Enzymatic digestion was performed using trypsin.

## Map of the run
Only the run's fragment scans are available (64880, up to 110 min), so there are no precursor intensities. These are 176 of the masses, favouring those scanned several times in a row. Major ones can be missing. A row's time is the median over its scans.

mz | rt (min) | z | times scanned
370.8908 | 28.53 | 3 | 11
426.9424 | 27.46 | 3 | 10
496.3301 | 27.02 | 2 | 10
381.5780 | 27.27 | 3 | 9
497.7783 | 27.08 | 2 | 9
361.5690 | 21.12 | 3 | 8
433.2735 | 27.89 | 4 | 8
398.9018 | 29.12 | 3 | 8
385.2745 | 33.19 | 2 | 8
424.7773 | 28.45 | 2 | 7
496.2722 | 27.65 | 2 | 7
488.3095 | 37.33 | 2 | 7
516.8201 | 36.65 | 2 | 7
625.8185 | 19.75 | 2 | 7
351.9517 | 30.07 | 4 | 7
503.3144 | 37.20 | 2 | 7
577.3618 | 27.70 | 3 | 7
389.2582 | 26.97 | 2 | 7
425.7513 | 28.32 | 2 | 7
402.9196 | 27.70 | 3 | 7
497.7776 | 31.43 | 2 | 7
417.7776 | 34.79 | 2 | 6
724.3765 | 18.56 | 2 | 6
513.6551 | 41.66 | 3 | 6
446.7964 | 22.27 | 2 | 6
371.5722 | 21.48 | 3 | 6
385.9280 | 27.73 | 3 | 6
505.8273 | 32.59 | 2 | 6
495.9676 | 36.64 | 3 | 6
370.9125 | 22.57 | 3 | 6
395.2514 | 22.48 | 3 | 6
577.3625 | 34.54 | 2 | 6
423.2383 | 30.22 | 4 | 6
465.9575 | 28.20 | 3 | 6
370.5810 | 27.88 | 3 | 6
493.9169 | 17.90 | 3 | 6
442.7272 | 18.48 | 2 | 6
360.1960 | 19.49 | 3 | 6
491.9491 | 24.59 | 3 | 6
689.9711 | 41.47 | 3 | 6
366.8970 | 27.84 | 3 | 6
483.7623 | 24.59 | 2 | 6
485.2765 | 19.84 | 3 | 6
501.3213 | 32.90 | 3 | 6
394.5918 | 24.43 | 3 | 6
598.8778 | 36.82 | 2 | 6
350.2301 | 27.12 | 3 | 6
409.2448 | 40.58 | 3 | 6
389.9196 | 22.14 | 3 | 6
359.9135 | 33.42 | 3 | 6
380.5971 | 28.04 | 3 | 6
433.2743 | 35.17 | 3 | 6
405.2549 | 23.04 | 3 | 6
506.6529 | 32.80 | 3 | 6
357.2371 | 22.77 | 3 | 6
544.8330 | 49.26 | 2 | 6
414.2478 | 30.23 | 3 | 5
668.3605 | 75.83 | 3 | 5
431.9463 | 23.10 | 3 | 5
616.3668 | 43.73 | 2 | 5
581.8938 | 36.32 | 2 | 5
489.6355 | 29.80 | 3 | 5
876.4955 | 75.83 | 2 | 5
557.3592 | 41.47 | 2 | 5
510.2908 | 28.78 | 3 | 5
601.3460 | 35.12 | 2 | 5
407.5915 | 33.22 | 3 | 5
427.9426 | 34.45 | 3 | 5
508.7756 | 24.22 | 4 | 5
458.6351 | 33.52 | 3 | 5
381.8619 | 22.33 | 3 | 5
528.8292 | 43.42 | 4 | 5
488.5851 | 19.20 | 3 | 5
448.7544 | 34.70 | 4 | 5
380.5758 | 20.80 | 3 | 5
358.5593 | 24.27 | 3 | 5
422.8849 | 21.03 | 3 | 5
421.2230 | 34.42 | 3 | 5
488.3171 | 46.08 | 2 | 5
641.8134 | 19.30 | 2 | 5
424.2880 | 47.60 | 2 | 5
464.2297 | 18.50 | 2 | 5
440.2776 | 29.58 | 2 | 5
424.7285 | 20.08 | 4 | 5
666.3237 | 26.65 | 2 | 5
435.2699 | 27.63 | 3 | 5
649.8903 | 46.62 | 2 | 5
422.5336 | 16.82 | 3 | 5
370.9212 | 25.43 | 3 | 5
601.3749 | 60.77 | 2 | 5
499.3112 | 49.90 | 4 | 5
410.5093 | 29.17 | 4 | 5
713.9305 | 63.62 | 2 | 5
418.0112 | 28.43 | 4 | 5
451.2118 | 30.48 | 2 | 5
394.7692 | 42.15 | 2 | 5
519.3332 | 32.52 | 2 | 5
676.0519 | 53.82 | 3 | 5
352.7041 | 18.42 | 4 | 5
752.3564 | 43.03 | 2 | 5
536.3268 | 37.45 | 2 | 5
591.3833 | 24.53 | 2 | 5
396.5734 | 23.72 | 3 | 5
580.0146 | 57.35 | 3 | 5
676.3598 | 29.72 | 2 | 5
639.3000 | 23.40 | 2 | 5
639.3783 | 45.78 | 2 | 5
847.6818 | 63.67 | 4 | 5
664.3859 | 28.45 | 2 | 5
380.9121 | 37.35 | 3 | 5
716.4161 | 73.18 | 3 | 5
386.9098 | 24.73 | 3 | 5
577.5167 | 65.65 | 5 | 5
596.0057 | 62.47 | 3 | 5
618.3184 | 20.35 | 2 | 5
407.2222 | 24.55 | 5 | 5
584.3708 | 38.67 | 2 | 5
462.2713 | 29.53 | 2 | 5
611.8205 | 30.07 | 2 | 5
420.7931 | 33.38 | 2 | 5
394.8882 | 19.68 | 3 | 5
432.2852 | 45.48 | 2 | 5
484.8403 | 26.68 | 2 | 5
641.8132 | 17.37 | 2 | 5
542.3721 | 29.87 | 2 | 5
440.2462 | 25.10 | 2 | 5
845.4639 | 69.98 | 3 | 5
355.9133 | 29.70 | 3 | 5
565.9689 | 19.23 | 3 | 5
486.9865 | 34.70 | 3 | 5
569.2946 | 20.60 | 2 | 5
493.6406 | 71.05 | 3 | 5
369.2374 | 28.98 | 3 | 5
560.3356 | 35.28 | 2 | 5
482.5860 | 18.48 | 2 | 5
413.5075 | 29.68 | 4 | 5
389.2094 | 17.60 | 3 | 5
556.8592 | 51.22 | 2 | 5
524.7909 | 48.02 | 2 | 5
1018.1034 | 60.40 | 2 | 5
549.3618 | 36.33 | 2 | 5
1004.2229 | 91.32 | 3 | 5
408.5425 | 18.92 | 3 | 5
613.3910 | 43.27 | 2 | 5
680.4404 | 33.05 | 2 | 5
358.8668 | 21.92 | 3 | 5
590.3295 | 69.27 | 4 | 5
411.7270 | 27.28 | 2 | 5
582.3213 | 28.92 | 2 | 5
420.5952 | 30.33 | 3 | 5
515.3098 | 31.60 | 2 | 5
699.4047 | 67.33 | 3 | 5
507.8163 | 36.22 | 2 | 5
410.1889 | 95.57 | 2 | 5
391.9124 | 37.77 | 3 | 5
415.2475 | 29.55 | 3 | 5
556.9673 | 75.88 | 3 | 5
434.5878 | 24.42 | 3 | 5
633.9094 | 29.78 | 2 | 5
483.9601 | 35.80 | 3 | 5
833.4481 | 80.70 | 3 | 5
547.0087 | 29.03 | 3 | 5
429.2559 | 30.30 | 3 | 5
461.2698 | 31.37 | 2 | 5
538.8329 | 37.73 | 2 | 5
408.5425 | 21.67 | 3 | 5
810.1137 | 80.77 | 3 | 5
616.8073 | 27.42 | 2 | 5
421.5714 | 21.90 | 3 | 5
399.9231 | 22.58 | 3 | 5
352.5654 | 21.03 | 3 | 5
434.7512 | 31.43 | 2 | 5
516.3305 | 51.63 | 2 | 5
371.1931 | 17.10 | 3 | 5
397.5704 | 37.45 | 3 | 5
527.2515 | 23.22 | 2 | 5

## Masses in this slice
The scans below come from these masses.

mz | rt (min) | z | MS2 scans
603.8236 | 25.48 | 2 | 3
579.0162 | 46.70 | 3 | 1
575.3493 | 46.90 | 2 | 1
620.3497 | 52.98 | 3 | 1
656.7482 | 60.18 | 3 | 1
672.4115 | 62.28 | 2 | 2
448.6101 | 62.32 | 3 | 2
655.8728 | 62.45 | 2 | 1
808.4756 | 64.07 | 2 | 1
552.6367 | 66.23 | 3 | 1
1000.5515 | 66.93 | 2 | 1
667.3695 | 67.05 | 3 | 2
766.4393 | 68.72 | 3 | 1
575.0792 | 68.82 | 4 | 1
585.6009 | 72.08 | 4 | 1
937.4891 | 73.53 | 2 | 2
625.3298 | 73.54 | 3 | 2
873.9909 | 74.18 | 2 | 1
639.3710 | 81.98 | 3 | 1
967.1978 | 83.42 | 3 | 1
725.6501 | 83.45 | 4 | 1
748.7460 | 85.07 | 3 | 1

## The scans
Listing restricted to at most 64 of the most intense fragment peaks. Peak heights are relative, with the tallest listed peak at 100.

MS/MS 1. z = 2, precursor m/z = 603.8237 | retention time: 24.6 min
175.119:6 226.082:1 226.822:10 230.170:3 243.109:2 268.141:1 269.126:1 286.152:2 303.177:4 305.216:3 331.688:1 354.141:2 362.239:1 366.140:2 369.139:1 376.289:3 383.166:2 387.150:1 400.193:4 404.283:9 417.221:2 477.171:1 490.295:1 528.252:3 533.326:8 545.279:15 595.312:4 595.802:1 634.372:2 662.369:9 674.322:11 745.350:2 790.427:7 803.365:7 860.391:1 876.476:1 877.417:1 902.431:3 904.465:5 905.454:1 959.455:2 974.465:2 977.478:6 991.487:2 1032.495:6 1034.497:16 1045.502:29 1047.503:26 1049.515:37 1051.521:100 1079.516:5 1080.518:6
Assignments: y1 +R = 175.119, y2 +Q = 303.177, y3 +N = 417.221, y4 +Q = 545.279, y5 +E = 674.322, y6 +E = 803.365, b1 +(+304.21)-V = 404.283, b2 +E = 533.326, b3 +E = 662.369, b4 +Q = 790.427, b5 +N = 904.465, y2-NH3 = 286.152, y3-NH3 = 400.193, y4-NH3 = 528.252, a1 = 376.289, a3 = 634.372, a5 = 876.476, parent-NH3++ = 595.312, internal-EEQ-H2O = 369.139, internal-EEQ = 387.150, intact tag = 305.216
Shortlist: {"(+304.21)-VEEQNQR": "confident, 99%"}

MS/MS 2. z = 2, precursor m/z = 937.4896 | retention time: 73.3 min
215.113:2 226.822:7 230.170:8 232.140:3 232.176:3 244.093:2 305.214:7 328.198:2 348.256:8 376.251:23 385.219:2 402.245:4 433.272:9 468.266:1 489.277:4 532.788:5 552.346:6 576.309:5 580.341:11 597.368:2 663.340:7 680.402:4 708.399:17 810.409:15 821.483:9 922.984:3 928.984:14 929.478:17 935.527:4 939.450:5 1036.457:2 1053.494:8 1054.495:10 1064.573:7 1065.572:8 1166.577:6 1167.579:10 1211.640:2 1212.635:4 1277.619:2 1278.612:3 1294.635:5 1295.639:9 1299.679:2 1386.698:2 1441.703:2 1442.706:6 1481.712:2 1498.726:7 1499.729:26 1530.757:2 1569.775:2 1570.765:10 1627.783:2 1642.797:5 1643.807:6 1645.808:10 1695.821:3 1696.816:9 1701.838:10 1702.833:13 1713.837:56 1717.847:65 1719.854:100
Assignments: y2 +GR = 232.140, y4 +GL = 402.245, y5 +S = 489.277, y6 +S = 576.309, y7 +S = 663.340, y8 +F = 810.409, y9 +E = 939.450, y10 +N = 1053.494, y11 +L = 1166.577, y12 +Q = 1294.635, y13 +F = 1441.703, y14 +G = 1498.726, b1 +(+304.21)-A = 376.251, b2 +G = 433.272, b3 +F = 580.341, b4 +Q = 708.399, b5 +L = 821.483, b6 +N = 935.527, b7 +E = 1064.573, b8 +F = 1211.640, y2-NH3 = 215.113, y3-NH3 = 328.198, y4-NH3 = 385.219, y12-NH3 = 1277.619, y14-NH3 = 1481.712, a1 = 348.256, a3 = 552.346, a4 = 680.402, parent-NH3++ = 928.984, intact tag = 305.214, parent-NH3++ isotope = 929.478, y10 isotope = 1054.495, b7 isotope = 1065.572, y12-NH3 isotope = 1278.612
Shortlist: {"(+304.21)-AGFQLNEFSSSGLGR": "confident, 99%"}

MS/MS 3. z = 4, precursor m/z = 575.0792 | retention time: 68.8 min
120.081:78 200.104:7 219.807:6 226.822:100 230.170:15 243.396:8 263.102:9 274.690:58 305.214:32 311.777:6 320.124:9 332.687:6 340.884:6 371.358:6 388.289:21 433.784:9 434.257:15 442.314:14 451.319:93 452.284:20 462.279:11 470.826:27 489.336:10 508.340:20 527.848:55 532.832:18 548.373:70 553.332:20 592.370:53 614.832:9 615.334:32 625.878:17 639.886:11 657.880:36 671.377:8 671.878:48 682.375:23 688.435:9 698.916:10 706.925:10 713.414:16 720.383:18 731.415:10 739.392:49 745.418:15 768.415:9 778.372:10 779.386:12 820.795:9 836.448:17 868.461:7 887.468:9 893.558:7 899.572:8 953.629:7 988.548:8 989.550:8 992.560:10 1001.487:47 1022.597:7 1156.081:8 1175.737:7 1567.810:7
Assignments: y1 +K(+304.21) = 451.319, y2++ +K(+304.21) = 442.314, y3++ +G = 470.826, y4++ +N = 527.848, y5++ +E = 592.370, b1 +(+304.21)-F = 452.284, b2 +T = 553.332, b3 +E = 682.375, b4 +G = 739.392, b6 +FD = 1001.487, b5-H2O = 868.461, internal-GFD = 320.124, F immonium = 120.081, intact tag = 305.214
Shortlist: {"(+304.21)-FTEGFDIENGK(+304.21)K(+304.21)": "confident, 99%"}

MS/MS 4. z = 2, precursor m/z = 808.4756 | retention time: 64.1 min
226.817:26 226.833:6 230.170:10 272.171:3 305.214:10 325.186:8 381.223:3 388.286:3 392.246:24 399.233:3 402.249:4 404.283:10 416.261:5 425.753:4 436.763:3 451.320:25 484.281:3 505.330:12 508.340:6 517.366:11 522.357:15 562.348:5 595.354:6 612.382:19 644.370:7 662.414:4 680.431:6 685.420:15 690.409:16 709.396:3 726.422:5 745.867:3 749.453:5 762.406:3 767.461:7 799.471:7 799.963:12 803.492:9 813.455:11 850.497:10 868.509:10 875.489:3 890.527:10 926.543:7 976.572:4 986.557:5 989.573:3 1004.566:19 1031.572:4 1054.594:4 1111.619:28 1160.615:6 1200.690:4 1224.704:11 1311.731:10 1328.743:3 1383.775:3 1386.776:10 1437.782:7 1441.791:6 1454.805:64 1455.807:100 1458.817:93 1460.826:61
Assignments: nothing assigned
Shortlist: not identified

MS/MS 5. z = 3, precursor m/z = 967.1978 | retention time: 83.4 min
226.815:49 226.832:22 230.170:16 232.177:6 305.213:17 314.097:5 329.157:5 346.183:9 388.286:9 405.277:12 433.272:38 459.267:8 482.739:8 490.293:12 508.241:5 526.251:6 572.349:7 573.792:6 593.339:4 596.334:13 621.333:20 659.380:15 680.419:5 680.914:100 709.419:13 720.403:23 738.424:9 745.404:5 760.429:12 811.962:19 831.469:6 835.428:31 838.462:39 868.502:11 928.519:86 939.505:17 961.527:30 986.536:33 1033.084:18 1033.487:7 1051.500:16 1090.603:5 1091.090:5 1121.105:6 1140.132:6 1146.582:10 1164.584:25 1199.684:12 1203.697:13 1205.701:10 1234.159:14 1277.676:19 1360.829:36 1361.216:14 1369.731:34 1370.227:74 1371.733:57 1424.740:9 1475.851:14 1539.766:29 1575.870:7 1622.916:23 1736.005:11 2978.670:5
Assignments: y3 +GNR = 346.183, y4 +I = 459.267, y5 +L = 572.349, y6 +S = 659.380, y7 +T = 760.429, y8 +A = 831.469, y9 +P = 928.519, y10 +K(+304.21) = 1360.829, y10++ = 680.914, y11 +D = 1475.851, y11++ = 738.424, y12 +F = 1622.916, y12++ = 811.962, y13 +L = 1736.005, y13++ = 868.502, y16++ +ESL = 1033.084, y17++ +D = 1090.603, y18++ +V = 1140.132, y20++ +GM = 1234.159, b1 +(+304.21)-Q = 433.272, b2 +G = 490.293, b3 +M = 621.333, b4 +V = 720.403, b5 +D = 835.428, b7 +ES = 1051.500, b8 +L = 1164.584, b9 +L = 1277.676, b10 +F = 1424.740, b11 +D = 1539.766, b12++ +K(+304.21) = 986.536, b15++ +PAT = 1121.105, y3-NH3 = 329.157, b7-H2O = 1033.487, b8-H2O = 1146.582, a1 = 405.277, a3 = 593.339, parent-NH3+++ = 961.527, intact tag = 305.213
Shortlist: {"(+304.21)-QGMVDESLLFDK(+304.21)PATSLIGNR": "confident, 99%"}

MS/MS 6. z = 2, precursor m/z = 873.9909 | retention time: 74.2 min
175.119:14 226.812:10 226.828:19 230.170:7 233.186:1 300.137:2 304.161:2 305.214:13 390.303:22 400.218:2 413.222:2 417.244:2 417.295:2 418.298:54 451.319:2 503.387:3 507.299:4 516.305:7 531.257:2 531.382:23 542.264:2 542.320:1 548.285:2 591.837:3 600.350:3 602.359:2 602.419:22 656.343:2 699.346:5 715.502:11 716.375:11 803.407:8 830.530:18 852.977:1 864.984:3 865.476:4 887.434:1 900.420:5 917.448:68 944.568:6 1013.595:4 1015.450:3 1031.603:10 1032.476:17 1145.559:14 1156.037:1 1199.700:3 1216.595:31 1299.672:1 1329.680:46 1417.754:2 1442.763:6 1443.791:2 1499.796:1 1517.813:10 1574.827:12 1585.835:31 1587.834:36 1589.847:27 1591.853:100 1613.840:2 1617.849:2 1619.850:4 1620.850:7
Assignments: y1 +R = 175.119, y2 +E = 304.161, y3 +I = 417.244, y4 +M = 548.285, y6 +PA = 716.375, y7 +S = 803.407, y8 +N = 917.448, y9 +D = 1032.476, y10 +I = 1145.559, y11 +A = 1216.595, y12 +I = 1329.680, b1 +(+304.21)-I = 418.298, b2 +I = 531.382, b3 +A = 602.419, b4 +I = 715.502, b5 +D = 830.530, b6 +N = 944.568, b7 +S = 1031.603, b9 +PA = 1199.700, y3-NH3 = 400.218, y4-NH3 = 531.257, y6-NH3 = 699.346, y8-NH3 = 900.420, y9-NH3 = 1015.450, y12-H2O++ = 656.343, b7-H2O = 1013.595, a1 = 390.303, a2 = 503.387, parent-H2O++ = 864.984, parent-NH3++ = 865.476, internal-PAM = 300.137, internal-PAMI = 413.222, internal-PAMIE = 542.264, intact tag = 305.214
Shortlist: {"(+304.21)-IIAIDNSPAMIER": "confident, 99%"}

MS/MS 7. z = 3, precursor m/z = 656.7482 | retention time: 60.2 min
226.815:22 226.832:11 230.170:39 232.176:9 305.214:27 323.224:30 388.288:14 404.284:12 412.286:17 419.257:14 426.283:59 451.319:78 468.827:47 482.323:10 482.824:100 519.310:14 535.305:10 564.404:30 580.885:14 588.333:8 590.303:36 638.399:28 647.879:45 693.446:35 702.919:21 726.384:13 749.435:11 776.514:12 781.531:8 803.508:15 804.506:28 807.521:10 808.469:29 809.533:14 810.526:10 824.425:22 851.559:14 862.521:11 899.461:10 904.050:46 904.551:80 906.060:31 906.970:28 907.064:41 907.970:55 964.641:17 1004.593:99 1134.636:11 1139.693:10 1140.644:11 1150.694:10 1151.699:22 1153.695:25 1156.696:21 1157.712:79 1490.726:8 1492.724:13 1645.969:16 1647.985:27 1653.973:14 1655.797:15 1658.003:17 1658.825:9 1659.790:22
Assignments: y1 +K(+304.21) = 451.319, y2 +I = 564.404, y3 +E = 693.446, y4 +D = 808.469, y6 +PV = 1004.593, b1 +(+304.21)-N = 419.257, b2 +K(+304.21) = 851.559, b2++ = 426.283, b3 +I = 964.641, b3++ = 482.824, b5++ +PV = 580.885, b6++ +D = 638.399, b7++ +E = 702.919, intact tag = 305.214
Shortlist: {"(+304.21)-NK(+304.21)IPVDEIK(+304.21)": "confident, 99%"}

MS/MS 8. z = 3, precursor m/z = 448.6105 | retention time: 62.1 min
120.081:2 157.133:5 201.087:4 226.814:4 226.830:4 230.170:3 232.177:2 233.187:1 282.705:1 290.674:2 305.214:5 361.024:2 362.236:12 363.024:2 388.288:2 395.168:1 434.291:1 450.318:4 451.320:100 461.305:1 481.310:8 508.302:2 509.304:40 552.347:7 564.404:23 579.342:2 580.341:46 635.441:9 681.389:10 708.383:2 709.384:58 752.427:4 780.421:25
Assignments: y1 +K(+304.21) = 451.320, y2 +I = 564.404, y2++ = 282.705, y3 +A = 635.441, b1 +(+304.21)-G = 362.236, b2 +F = 509.304, b3 +A = 580.341, b4 +E = 709.384, b5 +A = 780.421, y1-NH3 = 434.291, a2 = 481.310, a3 = 552.347, a4 = 681.389, a5 = 752.427, internal-AE = 201.087, F immonium = 120.081, intact tag = 305.214
Shortlist: {"(+304.21)-GFAEAIK(+304.21)": "confident, 99%"}

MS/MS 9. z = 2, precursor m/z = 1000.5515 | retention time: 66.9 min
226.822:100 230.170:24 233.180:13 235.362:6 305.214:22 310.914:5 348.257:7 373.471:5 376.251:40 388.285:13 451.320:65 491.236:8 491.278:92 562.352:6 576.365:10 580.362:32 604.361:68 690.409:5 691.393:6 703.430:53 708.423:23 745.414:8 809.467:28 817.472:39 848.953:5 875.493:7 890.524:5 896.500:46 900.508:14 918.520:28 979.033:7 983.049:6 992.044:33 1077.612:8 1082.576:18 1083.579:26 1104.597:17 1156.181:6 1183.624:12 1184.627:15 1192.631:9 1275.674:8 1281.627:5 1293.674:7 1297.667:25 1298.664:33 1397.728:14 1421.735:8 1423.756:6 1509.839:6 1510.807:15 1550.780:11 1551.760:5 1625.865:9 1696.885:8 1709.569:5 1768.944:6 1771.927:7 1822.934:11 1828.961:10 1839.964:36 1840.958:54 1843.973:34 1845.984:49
Assignments: y1 +K(+304.21) = 451.320, y2 +E = 580.362, y3 +Q = 708.423, y4 +T = 809.467, y5 +S = 896.500, y6 +W = 1082.576, y7 +T = 1183.624, y8 +N = 1297.667, b1 +(+304.21)-A = 376.251, b2 +D = 491.278, b3 +L = 604.361, b4 +V = 703.430, b5 +N = 817.472, b6 +T = 918.520, b7 +W = 1104.597, y2-H2O = 562.352, y3-H2O = 690.409, y3-NH3 = 691.393, b6-H2O = 900.508, a1 = 348.257, a3 = 576.365, a6 = 890.524, parent-NH3++ = 992.044, intact tag = 305.214, y7 isotope = 1184.627, y8 isotope = 1298.664
Shortlist: {"(+304.21)-ADLVNTWSTQEK(+304.21)": "confident, 99%"}

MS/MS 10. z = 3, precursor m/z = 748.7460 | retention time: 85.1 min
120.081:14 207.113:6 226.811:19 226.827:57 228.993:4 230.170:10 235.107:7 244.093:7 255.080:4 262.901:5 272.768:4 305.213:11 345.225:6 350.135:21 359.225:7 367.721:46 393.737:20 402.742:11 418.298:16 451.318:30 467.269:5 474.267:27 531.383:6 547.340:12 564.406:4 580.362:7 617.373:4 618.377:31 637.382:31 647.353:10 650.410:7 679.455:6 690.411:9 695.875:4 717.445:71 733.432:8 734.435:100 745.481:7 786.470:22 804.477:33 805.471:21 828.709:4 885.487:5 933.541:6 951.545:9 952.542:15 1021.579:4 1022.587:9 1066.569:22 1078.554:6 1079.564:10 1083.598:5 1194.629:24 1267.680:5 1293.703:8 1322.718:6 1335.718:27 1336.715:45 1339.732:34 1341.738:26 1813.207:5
Assignments: nothing assigned
Shortlist: unassigned

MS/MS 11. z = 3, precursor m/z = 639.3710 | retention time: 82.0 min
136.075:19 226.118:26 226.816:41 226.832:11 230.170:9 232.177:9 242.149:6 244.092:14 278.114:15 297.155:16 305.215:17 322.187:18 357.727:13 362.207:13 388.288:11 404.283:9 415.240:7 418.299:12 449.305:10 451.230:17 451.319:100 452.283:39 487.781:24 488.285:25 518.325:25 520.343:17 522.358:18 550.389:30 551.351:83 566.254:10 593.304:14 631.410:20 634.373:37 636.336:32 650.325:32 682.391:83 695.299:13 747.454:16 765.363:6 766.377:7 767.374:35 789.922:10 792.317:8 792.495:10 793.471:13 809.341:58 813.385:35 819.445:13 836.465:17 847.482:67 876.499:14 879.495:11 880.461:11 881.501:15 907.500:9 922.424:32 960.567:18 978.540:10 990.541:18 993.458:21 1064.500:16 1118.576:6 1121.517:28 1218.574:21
Assignments: y1 +K(+304.21) = 451.319, y2 +V = 550.389, y4 +NE = 793.471, b1 +(+304.21)-V = 404.283, b2 +N = 518.325, b3 +L = 631.410, b5 +TD = 847.482, b6 +I = 960.567, Y immonium = 136.075, intact tag = 305.215
Shortlist: {"(+304.21)-VNLTDIYNEVK(+304.21)": "confident, 99%"}

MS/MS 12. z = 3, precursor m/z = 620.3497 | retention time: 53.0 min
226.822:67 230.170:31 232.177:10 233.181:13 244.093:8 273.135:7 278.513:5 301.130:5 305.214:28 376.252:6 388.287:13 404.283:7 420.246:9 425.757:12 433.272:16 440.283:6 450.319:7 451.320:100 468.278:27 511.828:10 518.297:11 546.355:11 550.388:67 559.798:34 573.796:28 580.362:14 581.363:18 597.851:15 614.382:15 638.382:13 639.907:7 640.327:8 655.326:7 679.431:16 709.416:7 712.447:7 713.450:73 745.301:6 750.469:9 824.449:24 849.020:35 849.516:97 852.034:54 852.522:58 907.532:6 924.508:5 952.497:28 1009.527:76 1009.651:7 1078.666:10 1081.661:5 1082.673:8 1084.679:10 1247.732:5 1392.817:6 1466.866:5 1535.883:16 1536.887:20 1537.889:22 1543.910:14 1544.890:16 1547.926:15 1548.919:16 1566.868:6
Assignments: y1 +K(+304.21) = 451.320, y2 +V = 550.388, y3 +Y = 713.450, y4++ +H = 425.757, y5 +G = 907.532, y7++ +GA = 518.297, b1 +(+304.21)-Y = 468.278, b2 +I = 581.363, b3 +G = 638.382, b4 +A = 709.416, b5 +D = 824.449, b7 +GA = 952.497, b8 +G = 1009.527, b9++ +H = 573.796, b10++ +Y = 655.326, a1 = 440.283, a7 = 924.508, internal-GAD = 244.093, intact tag = 305.214
Shortlist: {"(+304.21)-YIGADGAGHYVK(+304.21)": "confident, 99%"}

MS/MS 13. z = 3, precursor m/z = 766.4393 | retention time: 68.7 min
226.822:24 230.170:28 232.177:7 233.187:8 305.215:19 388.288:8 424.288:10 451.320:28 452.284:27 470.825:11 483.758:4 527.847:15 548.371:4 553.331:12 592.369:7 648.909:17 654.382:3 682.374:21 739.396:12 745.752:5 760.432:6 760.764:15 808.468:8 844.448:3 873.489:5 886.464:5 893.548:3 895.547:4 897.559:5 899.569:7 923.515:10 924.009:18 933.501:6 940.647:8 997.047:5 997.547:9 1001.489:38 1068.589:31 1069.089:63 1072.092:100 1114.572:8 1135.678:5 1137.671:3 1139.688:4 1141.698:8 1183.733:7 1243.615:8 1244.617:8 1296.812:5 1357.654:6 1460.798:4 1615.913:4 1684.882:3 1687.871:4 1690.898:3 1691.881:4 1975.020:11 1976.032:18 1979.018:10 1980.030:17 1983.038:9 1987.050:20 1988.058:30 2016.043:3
Same neutral mass as scan 3, at another charge and at about the same time. The peaks in common include scan 3's b2, b3, b4, b6, y1, y3++, y4++ and y5++.
Assignments: y1 +K(+304.21) = 451.320, y3 +GK(+304.21) = 940.647, y3++ = 470.825, y4++ +N = 527.847, y5 +E = 1183.733, y5++ = 592.369, y6 +I = 1296.812, y6++ = 648.909, y9++ +GFD = 808.468, y11++ +TE = 923.515, b1 +(+304.21)-F = 452.284, b2 +T = 553.331, b3 +E = 682.374, b4 +G = 739.396, b5 +F = 886.464, b6 +D = 1001.489, b7 +I = 1114.572, b8 +E = 1243.615, b9 +N = 1357.654, a1 = 424.288, a3 = 654.382, parent-H2O+++ = 760.432, parent-NH3+++ = 760.764, intact tag = 305.215, y11++ isotope = 924.009, b8 isotope = 1244.617
Shortlist: {"(+304.21)-FTEGFDIENGK(+304.21)K(+304.21)": "confident, 99%"}

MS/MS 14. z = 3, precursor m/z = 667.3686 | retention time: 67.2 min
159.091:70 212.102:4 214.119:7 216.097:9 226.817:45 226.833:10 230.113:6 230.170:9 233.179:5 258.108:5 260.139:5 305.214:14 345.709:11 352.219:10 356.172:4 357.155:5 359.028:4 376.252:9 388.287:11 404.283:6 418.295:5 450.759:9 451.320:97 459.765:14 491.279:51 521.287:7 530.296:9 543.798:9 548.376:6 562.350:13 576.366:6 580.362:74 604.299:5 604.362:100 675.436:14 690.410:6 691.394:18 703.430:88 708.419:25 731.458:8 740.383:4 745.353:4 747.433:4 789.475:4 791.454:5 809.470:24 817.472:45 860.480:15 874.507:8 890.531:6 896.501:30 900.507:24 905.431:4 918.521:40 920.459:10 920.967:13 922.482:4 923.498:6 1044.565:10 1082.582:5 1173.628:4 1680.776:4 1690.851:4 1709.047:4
Same neutral mass as scan 9, at another charge and at about the same time. Shared peaks include that scan's b5, b6, y1, y2, y3, y4, y5 and y6.
Assignments: y1 +K(+304.21) = 451.320, y2 +E = 580.362, y3 +Q = 708.419, y4 +T = 809.470, y5 +S = 896.501, y6 +W = 1082.582, b1 +(+304.21)-A = 376.252, b2 +D = 491.279, b3 +L = 604.362, b4 +V = 703.430, b5 +N = 817.472, b6 +T = 918.521, y2-H2O = 562.350, y3-H2O = 690.410, y3-NH3 = 691.394, y3-H2O++ = 345.709, y4-H2O = 791.454, b6-H2O = 900.507, b8-H2O = 1173.628, a3 = 576.366, a4 = 675.436, a5 = 789.475, a6 = 890.531, internal-TQ-H2O = 212.102, internal-VN = 214.119, internal-NT = 216.097, internal-TQ = 230.113, internal-QE = 258.108, W immonium = 159.091, intact tag = 305.214
Shortlist: {"(+304.21)-ADLVNTWSTQEK(+304.21)": "confident, 99%"}

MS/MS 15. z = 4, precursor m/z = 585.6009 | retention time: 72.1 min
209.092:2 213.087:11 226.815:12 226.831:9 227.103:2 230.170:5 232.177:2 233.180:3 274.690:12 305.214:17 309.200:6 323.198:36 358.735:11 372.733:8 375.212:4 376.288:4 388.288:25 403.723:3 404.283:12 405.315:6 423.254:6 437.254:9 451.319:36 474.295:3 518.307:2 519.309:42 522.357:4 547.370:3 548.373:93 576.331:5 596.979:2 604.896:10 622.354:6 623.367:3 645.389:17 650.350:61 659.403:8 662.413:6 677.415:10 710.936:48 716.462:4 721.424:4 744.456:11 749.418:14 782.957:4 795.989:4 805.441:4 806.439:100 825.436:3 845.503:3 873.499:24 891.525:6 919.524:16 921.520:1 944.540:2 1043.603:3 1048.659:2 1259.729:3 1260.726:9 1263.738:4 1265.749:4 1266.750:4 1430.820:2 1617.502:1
Assignments: y1 +K(+304.21) = 451.319, y2 +P = 548.373, y2++ = 274.690, y3 +E = 677.415, y5++ +K(+304.21)V = 604.896, y6++ +D = 662.413, y7++ +P = 710.936, y7+++ = 474.295, y9++ +GL = 795.989, b1 +(+304.21)-V = 404.283, b2 +D = 519.309, b3 +M = 650.350, b4 +V = 749.418, b5 +G = 806.439, b6 +L = 919.524, y3-H2O = 659.403, a1 = 376.288, a3 = 622.354, a4 = 721.424, a6 = 891.525, internal-EP-H2O = 209.092, internal-PD = 213.087, internal-EP = 227.103, internal-PDK(+304.21) = 645.389, internal-PDK(+304.21)V = 744.456, internal-PDK(+304.21)VE = 873.499, intact tag = 305.214
Shortlist: {"(+304.21)-VDMVGLPDK(+304.21)VEPK(+304.21)": "confident, 99%"}

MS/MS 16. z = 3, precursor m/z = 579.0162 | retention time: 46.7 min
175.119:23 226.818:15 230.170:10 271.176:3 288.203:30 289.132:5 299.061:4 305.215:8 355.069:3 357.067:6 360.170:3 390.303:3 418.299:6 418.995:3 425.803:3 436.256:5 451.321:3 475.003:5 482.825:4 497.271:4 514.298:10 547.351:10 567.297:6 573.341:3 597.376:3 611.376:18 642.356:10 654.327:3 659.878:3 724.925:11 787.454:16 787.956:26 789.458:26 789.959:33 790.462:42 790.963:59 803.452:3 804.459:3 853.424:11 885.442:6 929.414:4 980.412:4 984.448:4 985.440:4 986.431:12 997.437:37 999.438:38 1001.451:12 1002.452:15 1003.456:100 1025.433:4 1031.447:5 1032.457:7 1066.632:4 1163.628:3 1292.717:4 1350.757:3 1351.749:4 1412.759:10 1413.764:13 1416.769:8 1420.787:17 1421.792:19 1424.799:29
Assignments: y1 +R = 175.119, y2 +I = 288.203, y4 +PQ(+0.98) = 514.298, y5 +Q = 642.356, y7 +NE = 885.442, b1 +(+304.21)-L = 418.299, b2++ +K(+304.21) = 425.803, b3++ +N = 482.825, b4++ +E = 547.351, b5++ +Q = 611.376, y2-NH3 = 271.176, y4-NH3 = 497.271, a1 = 390.303, parent-NH3+++ = 573.341, intact tag = 305.215
Shortlist: {"(+304.21)-LK(+304.21)NEQPQ(+0.98)IR": "confident, 98%"}

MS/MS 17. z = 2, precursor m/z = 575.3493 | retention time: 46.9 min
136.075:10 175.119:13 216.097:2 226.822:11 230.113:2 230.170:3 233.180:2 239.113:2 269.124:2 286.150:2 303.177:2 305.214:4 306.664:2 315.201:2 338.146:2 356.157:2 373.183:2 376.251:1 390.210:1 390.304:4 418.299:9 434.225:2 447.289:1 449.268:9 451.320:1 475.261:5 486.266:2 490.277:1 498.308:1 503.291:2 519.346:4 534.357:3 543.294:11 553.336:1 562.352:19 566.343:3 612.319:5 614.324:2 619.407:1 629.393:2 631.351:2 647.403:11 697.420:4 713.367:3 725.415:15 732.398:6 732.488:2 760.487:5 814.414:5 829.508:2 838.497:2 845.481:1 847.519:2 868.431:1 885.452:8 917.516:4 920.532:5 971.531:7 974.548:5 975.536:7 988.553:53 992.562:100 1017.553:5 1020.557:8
Assignments: y1 +R = 175.119, y2 +Q = 303.177, y3 +S = 390.210, y4 +L = 503.291, y5 +Q = 631.351, y6 +T = 732.398, b1 +(+304.21)-I = 418.299, b2 +T = 519.346, b3 +Q = 647.403, b4 +L = 760.487, b5 +S = 847.519, y2-NH3 = 286.150, y3-NH3 = 373.183, y4-NH3 = 486.266, y5-NH3 = 614.324, b3-H2O = 629.393, b5-H2O = 829.508, a1 = 390.304, a3 = 619.407, a4 = 732.488, parent-H2O++ = 566.343, intact tag = 305.214
Shortlist: {"(+304.21)-ITQLSQR": "confident, 99%"}
Probably co-isolated: (+304.21)-GSLYIATTHTQAR (3+), giving b2 = 449.268, y4 = 475.261, b3 = 562.352, y5 = 612.319, y6 = 713.367, b4 = 725.415, y7 = 814.414, b5 = 838.497, y8 = 885.452

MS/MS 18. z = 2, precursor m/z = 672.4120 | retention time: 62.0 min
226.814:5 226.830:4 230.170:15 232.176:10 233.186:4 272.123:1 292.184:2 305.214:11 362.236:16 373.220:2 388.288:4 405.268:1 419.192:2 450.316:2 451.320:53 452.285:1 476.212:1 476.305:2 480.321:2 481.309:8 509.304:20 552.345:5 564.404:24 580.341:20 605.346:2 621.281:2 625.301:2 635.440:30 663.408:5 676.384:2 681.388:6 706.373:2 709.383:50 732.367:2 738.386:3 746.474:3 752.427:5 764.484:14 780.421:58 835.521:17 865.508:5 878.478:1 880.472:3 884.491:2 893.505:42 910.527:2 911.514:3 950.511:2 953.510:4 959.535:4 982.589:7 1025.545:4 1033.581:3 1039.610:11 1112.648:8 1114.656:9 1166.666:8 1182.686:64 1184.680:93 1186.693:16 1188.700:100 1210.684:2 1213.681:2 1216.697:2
Same neutral mass as scan 8, at another charge and at about the same time. The peaks in common include that scan's b1, b2, b3, b4, b5, y1, y2 and y3.
Assignments: y1 +K(+304.21) = 451.320, y2 +I = 564.404, y3 +A = 635.440, y4 +E = 764.484, y5 +A = 835.521, y6 +F = 982.589, b1 +(+304.21)-G = 362.236, b2 +F = 509.304, b3 +A = 580.341, b4 +E = 709.383, b5 +A = 780.421, b6 +I = 893.505, y4-H2O = 746.474, a2 = 481.309, a3 = 552.345, a4 = 681.388, a5 = 752.427, a6 = 865.508, parent-H2O++ = 663.408, internal-AEA = 272.123, internal-FAEA = 419.192, intact tag = 305.214
Shortlist: {"(+304.21)-GFAEAIK(+304.21)": "confident, 99%"}

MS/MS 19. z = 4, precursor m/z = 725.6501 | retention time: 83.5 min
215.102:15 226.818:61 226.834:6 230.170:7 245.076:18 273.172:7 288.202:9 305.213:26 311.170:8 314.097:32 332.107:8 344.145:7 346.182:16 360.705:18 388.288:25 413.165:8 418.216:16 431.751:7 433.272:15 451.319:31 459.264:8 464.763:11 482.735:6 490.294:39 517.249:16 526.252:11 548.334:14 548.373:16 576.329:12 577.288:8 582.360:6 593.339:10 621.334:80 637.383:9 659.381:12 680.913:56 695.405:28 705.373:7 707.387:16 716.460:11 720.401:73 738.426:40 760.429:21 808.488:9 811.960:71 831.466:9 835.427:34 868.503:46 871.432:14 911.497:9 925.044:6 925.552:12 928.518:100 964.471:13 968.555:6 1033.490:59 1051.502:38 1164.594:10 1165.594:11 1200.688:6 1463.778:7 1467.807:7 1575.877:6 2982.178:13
Same neutral mass as scan 5, at another charge and at about the same time. Shared peaks include that scan's y6, y7, y8, y9, y10++, y11++, y12++ and y13++.
Assignments: y3 +GNR = 346.182, y4 +I = 459.264, y6 +SL = 659.381, y7 +T = 760.429, y8 +A = 831.466, y9 +P = 928.518, y9++ = 464.763, y10++ +K(+304.21) = 680.913, y11++ +D = 738.426, y12++ +F = 811.960, y13++ +L = 868.503, y14++ +L = 925.044, y15++ +S = 968.555, b1 +(+304.21)-Q = 433.272, b2 +G = 490.294, b3 +M = 621.334, b4 +V = 720.401, b5 +D = 835.427, b6 +E = 964.471, b7 +S = 1051.502, b8 +L = 1164.594, y9-NH3 = 911.497, b7-H2O = 1033.490, a3 = 593.339, internal-VD = 215.102, internal-DE = 245.076, internal-DES-H2O = 314.097, internal-DES = 332.107, internal-VDE = 344.145, internal-DK(+304.21) = 548.334, internal-FDK(+304.21) = 695.405, internal-LFDK(+304.21) = 808.488, intact tag = 305.213, y14++ isotope = 925.552, b8 isotope = 1165.594
Shortlist: {"(+304.21)-QGMVDESLLFDK(+304.21)PATSLIGNR": "confident, 99%"}

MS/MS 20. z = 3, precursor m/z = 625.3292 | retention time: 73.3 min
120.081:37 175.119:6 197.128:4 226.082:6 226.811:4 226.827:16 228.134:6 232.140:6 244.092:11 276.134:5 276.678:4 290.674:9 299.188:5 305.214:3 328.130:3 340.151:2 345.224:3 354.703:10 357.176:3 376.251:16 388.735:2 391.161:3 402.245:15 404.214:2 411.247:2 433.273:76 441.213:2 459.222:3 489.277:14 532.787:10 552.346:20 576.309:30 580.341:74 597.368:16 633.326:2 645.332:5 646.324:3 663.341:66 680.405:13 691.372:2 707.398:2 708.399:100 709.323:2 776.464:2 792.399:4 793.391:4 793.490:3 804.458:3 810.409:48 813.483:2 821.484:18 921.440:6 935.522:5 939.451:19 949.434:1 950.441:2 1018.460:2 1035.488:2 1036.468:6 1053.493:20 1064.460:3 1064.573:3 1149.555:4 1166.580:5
Same neutral mass as scan 2, in a different charge state and at about the same time. Recurring here: scan 2's y4, y5, y6, y7, y8, y9, y10 and y11.
Assignments: y1 +R = 175.119, y2 +G = 232.140, y3 +L = 345.224, y4 +G = 402.245, y5 +S = 489.277, y6 +S = 576.309, y7 +S = 663.341, y8 +F = 810.409, y9 +E = 939.451, y10 +N = 1053.493, y11 +L = 1166.580, b1 +(+304.21)-A = 376.251, b2 +G = 433.273, b3 +F = 580.341, b4 +Q = 708.399, b5 +L = 821.484, b6 +N = 935.522, b7 +E = 1064.573, y7-H2O = 645.332, y8-H2O = 792.399, y8-NH3 = 793.391, y9-H2O = 921.440, y10-H2O = 1035.488, y10-NH3 = 1036.468, y11-NH3 = 1149.555, b4-NH3 = 691.372, b5-NH3 = 804.458, a3 = 552.346, a4 = 680.405, a5 = 793.490, internal-NE-H2O = 226.082, internal-LN = 228.134, internal-NE = 244.092, internal-FQ = 276.134, internal-LNE = 357.176, internal-NEF = 391.161, F immonium = 120.081, intact tag = 305.214
Shortlist: {"(+304.21)-AGFQLNEFSSSGLGR": "confident, 99%"}

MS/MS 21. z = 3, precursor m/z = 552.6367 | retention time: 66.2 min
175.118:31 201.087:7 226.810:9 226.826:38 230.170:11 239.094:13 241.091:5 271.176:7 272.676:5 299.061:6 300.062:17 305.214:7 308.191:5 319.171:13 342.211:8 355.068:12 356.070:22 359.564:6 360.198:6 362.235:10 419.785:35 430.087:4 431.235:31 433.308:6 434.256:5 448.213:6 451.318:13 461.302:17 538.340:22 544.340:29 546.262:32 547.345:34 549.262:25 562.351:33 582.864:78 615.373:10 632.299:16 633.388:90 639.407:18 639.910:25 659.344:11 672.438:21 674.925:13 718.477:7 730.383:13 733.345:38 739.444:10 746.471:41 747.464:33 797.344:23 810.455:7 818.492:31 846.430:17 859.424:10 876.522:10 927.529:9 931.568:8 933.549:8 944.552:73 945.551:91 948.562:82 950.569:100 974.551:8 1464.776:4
Assignments: y1 +R = 175.118, y3 +SG = 319.171, y4 +E = 448.213, y5 +T = 549.262, y7 +TM(+15.99) = 797.344, b1 +(+304.21)-G = 362.235, b2 +V = 461.302, b3 +T = 562.351, b4 +A = 633.388, b5 +I = 746.471, y6-CH4SO = 632.299, y7-CH4SO = 733.345, y8-CH4SO = 846.430, b3-H2O = 544.340, b4-H2O = 615.373, a2 = 433.308, a5 = 718.477, intact tag = 305.214
Shortlist: {"(+304.21)-GVTAIITM(+15.99)TESGR": "confident, 99%"}
Probably co-isolated: (+304.21)-TK(+304.21)PASAIAEAIDAGQR (4+), giving y3 = 360.198, y4 = 431.235, y5 = 546.262, y6 = 659.344, y7 = 730.383, y8 = 859.424

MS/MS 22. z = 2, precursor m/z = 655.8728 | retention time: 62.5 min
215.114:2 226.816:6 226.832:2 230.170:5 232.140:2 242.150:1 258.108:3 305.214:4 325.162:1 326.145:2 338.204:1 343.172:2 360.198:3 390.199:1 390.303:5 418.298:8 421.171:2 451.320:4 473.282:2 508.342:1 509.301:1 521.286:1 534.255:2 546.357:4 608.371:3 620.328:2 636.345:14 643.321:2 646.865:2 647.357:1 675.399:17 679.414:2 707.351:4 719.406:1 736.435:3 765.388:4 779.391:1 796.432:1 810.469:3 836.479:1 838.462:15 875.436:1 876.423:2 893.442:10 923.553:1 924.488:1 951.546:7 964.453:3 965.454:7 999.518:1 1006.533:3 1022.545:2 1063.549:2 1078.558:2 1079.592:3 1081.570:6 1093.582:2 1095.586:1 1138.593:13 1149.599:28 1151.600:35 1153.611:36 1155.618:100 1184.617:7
Assignments: y2 +GR = 232.140, y3 +Q = 360.198, y4 +L = 473.282, y5 +Y = 636.345, y6 +E = 765.388, y7 +Q = 893.442, b1 +(+304.21)-L = 418.298, b2 +Q = 546.357, b3 +E = 675.399, b4 +Y = 838.462, b5 +L = 951.546, y2-NH3 = 215.114, y3-NH3 = 343.172, y7-H2O = 875.436, y7-NH3 = 876.423, a1 = 390.303, a4 = 810.469, a5 = 923.553, parent-H2O++ = 646.865, parent-NH3++ = 647.357, internal-QEY = 421.171, internal-QEYL = 534.255, intact tag = 305.214
Shortlist: {"(+304.21)-LQEYLQGR": "confident, 99%"}

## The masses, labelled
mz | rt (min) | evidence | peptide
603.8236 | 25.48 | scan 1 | (+304.21)-VEEQNQR
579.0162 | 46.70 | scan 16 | (+304.21)-LK(+304.21)NEQPQ(+0.98)IR
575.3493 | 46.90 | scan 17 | (+304.21)-ITQLSQR
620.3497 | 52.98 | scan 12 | (+304.21)-YIGADGAGHYVK(+304.21)
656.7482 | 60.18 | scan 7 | (+304.21)-NK(+304.21)IPVDEIK(+304.21)
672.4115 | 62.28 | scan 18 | (+304.21)-GFAEAIK(+304.21)
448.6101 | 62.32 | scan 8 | (+304.21)-GFAEAIK(+304.21)
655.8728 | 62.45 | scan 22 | (+304.21)-LQEYLQGR
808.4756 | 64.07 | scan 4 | not assigned
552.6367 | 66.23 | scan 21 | (+304.21)-GVTAIITM(+15.99)TESGR
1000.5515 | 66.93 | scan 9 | (+304.21)-ADLVNTWSTQEK(+304.21)
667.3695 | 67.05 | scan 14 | (+304.21)-ADLVNTWSTQEK(+304.21)
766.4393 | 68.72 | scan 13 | (+304.21)-FTEGFDIENGK(+304.21)K(+304.21)
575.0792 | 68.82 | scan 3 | (+304.21)-FTEGFDIENGK(+304.21)K(+304.21)
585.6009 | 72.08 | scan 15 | (+304.21)-VDMVGLPDK(+304.21)VEPK(+304.21)
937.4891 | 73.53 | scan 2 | (+304.21)-AGFQLNEFSSSGLGR
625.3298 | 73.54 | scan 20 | (+304.21)-AGFQLNEFSSSGLGR
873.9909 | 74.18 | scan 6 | (+304.21)-IIAIDNSPAMIER
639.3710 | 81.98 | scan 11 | (+304.21)-VNLTDIYNEVK(+304.21)
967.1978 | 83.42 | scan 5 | (+304.21)-QGMVDESLLFDK(+304.21)PATSLIGNR
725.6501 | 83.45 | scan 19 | (+304.21)-QGMVDESLLFDK(+304.21)PATSLIGNR
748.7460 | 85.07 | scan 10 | not assigned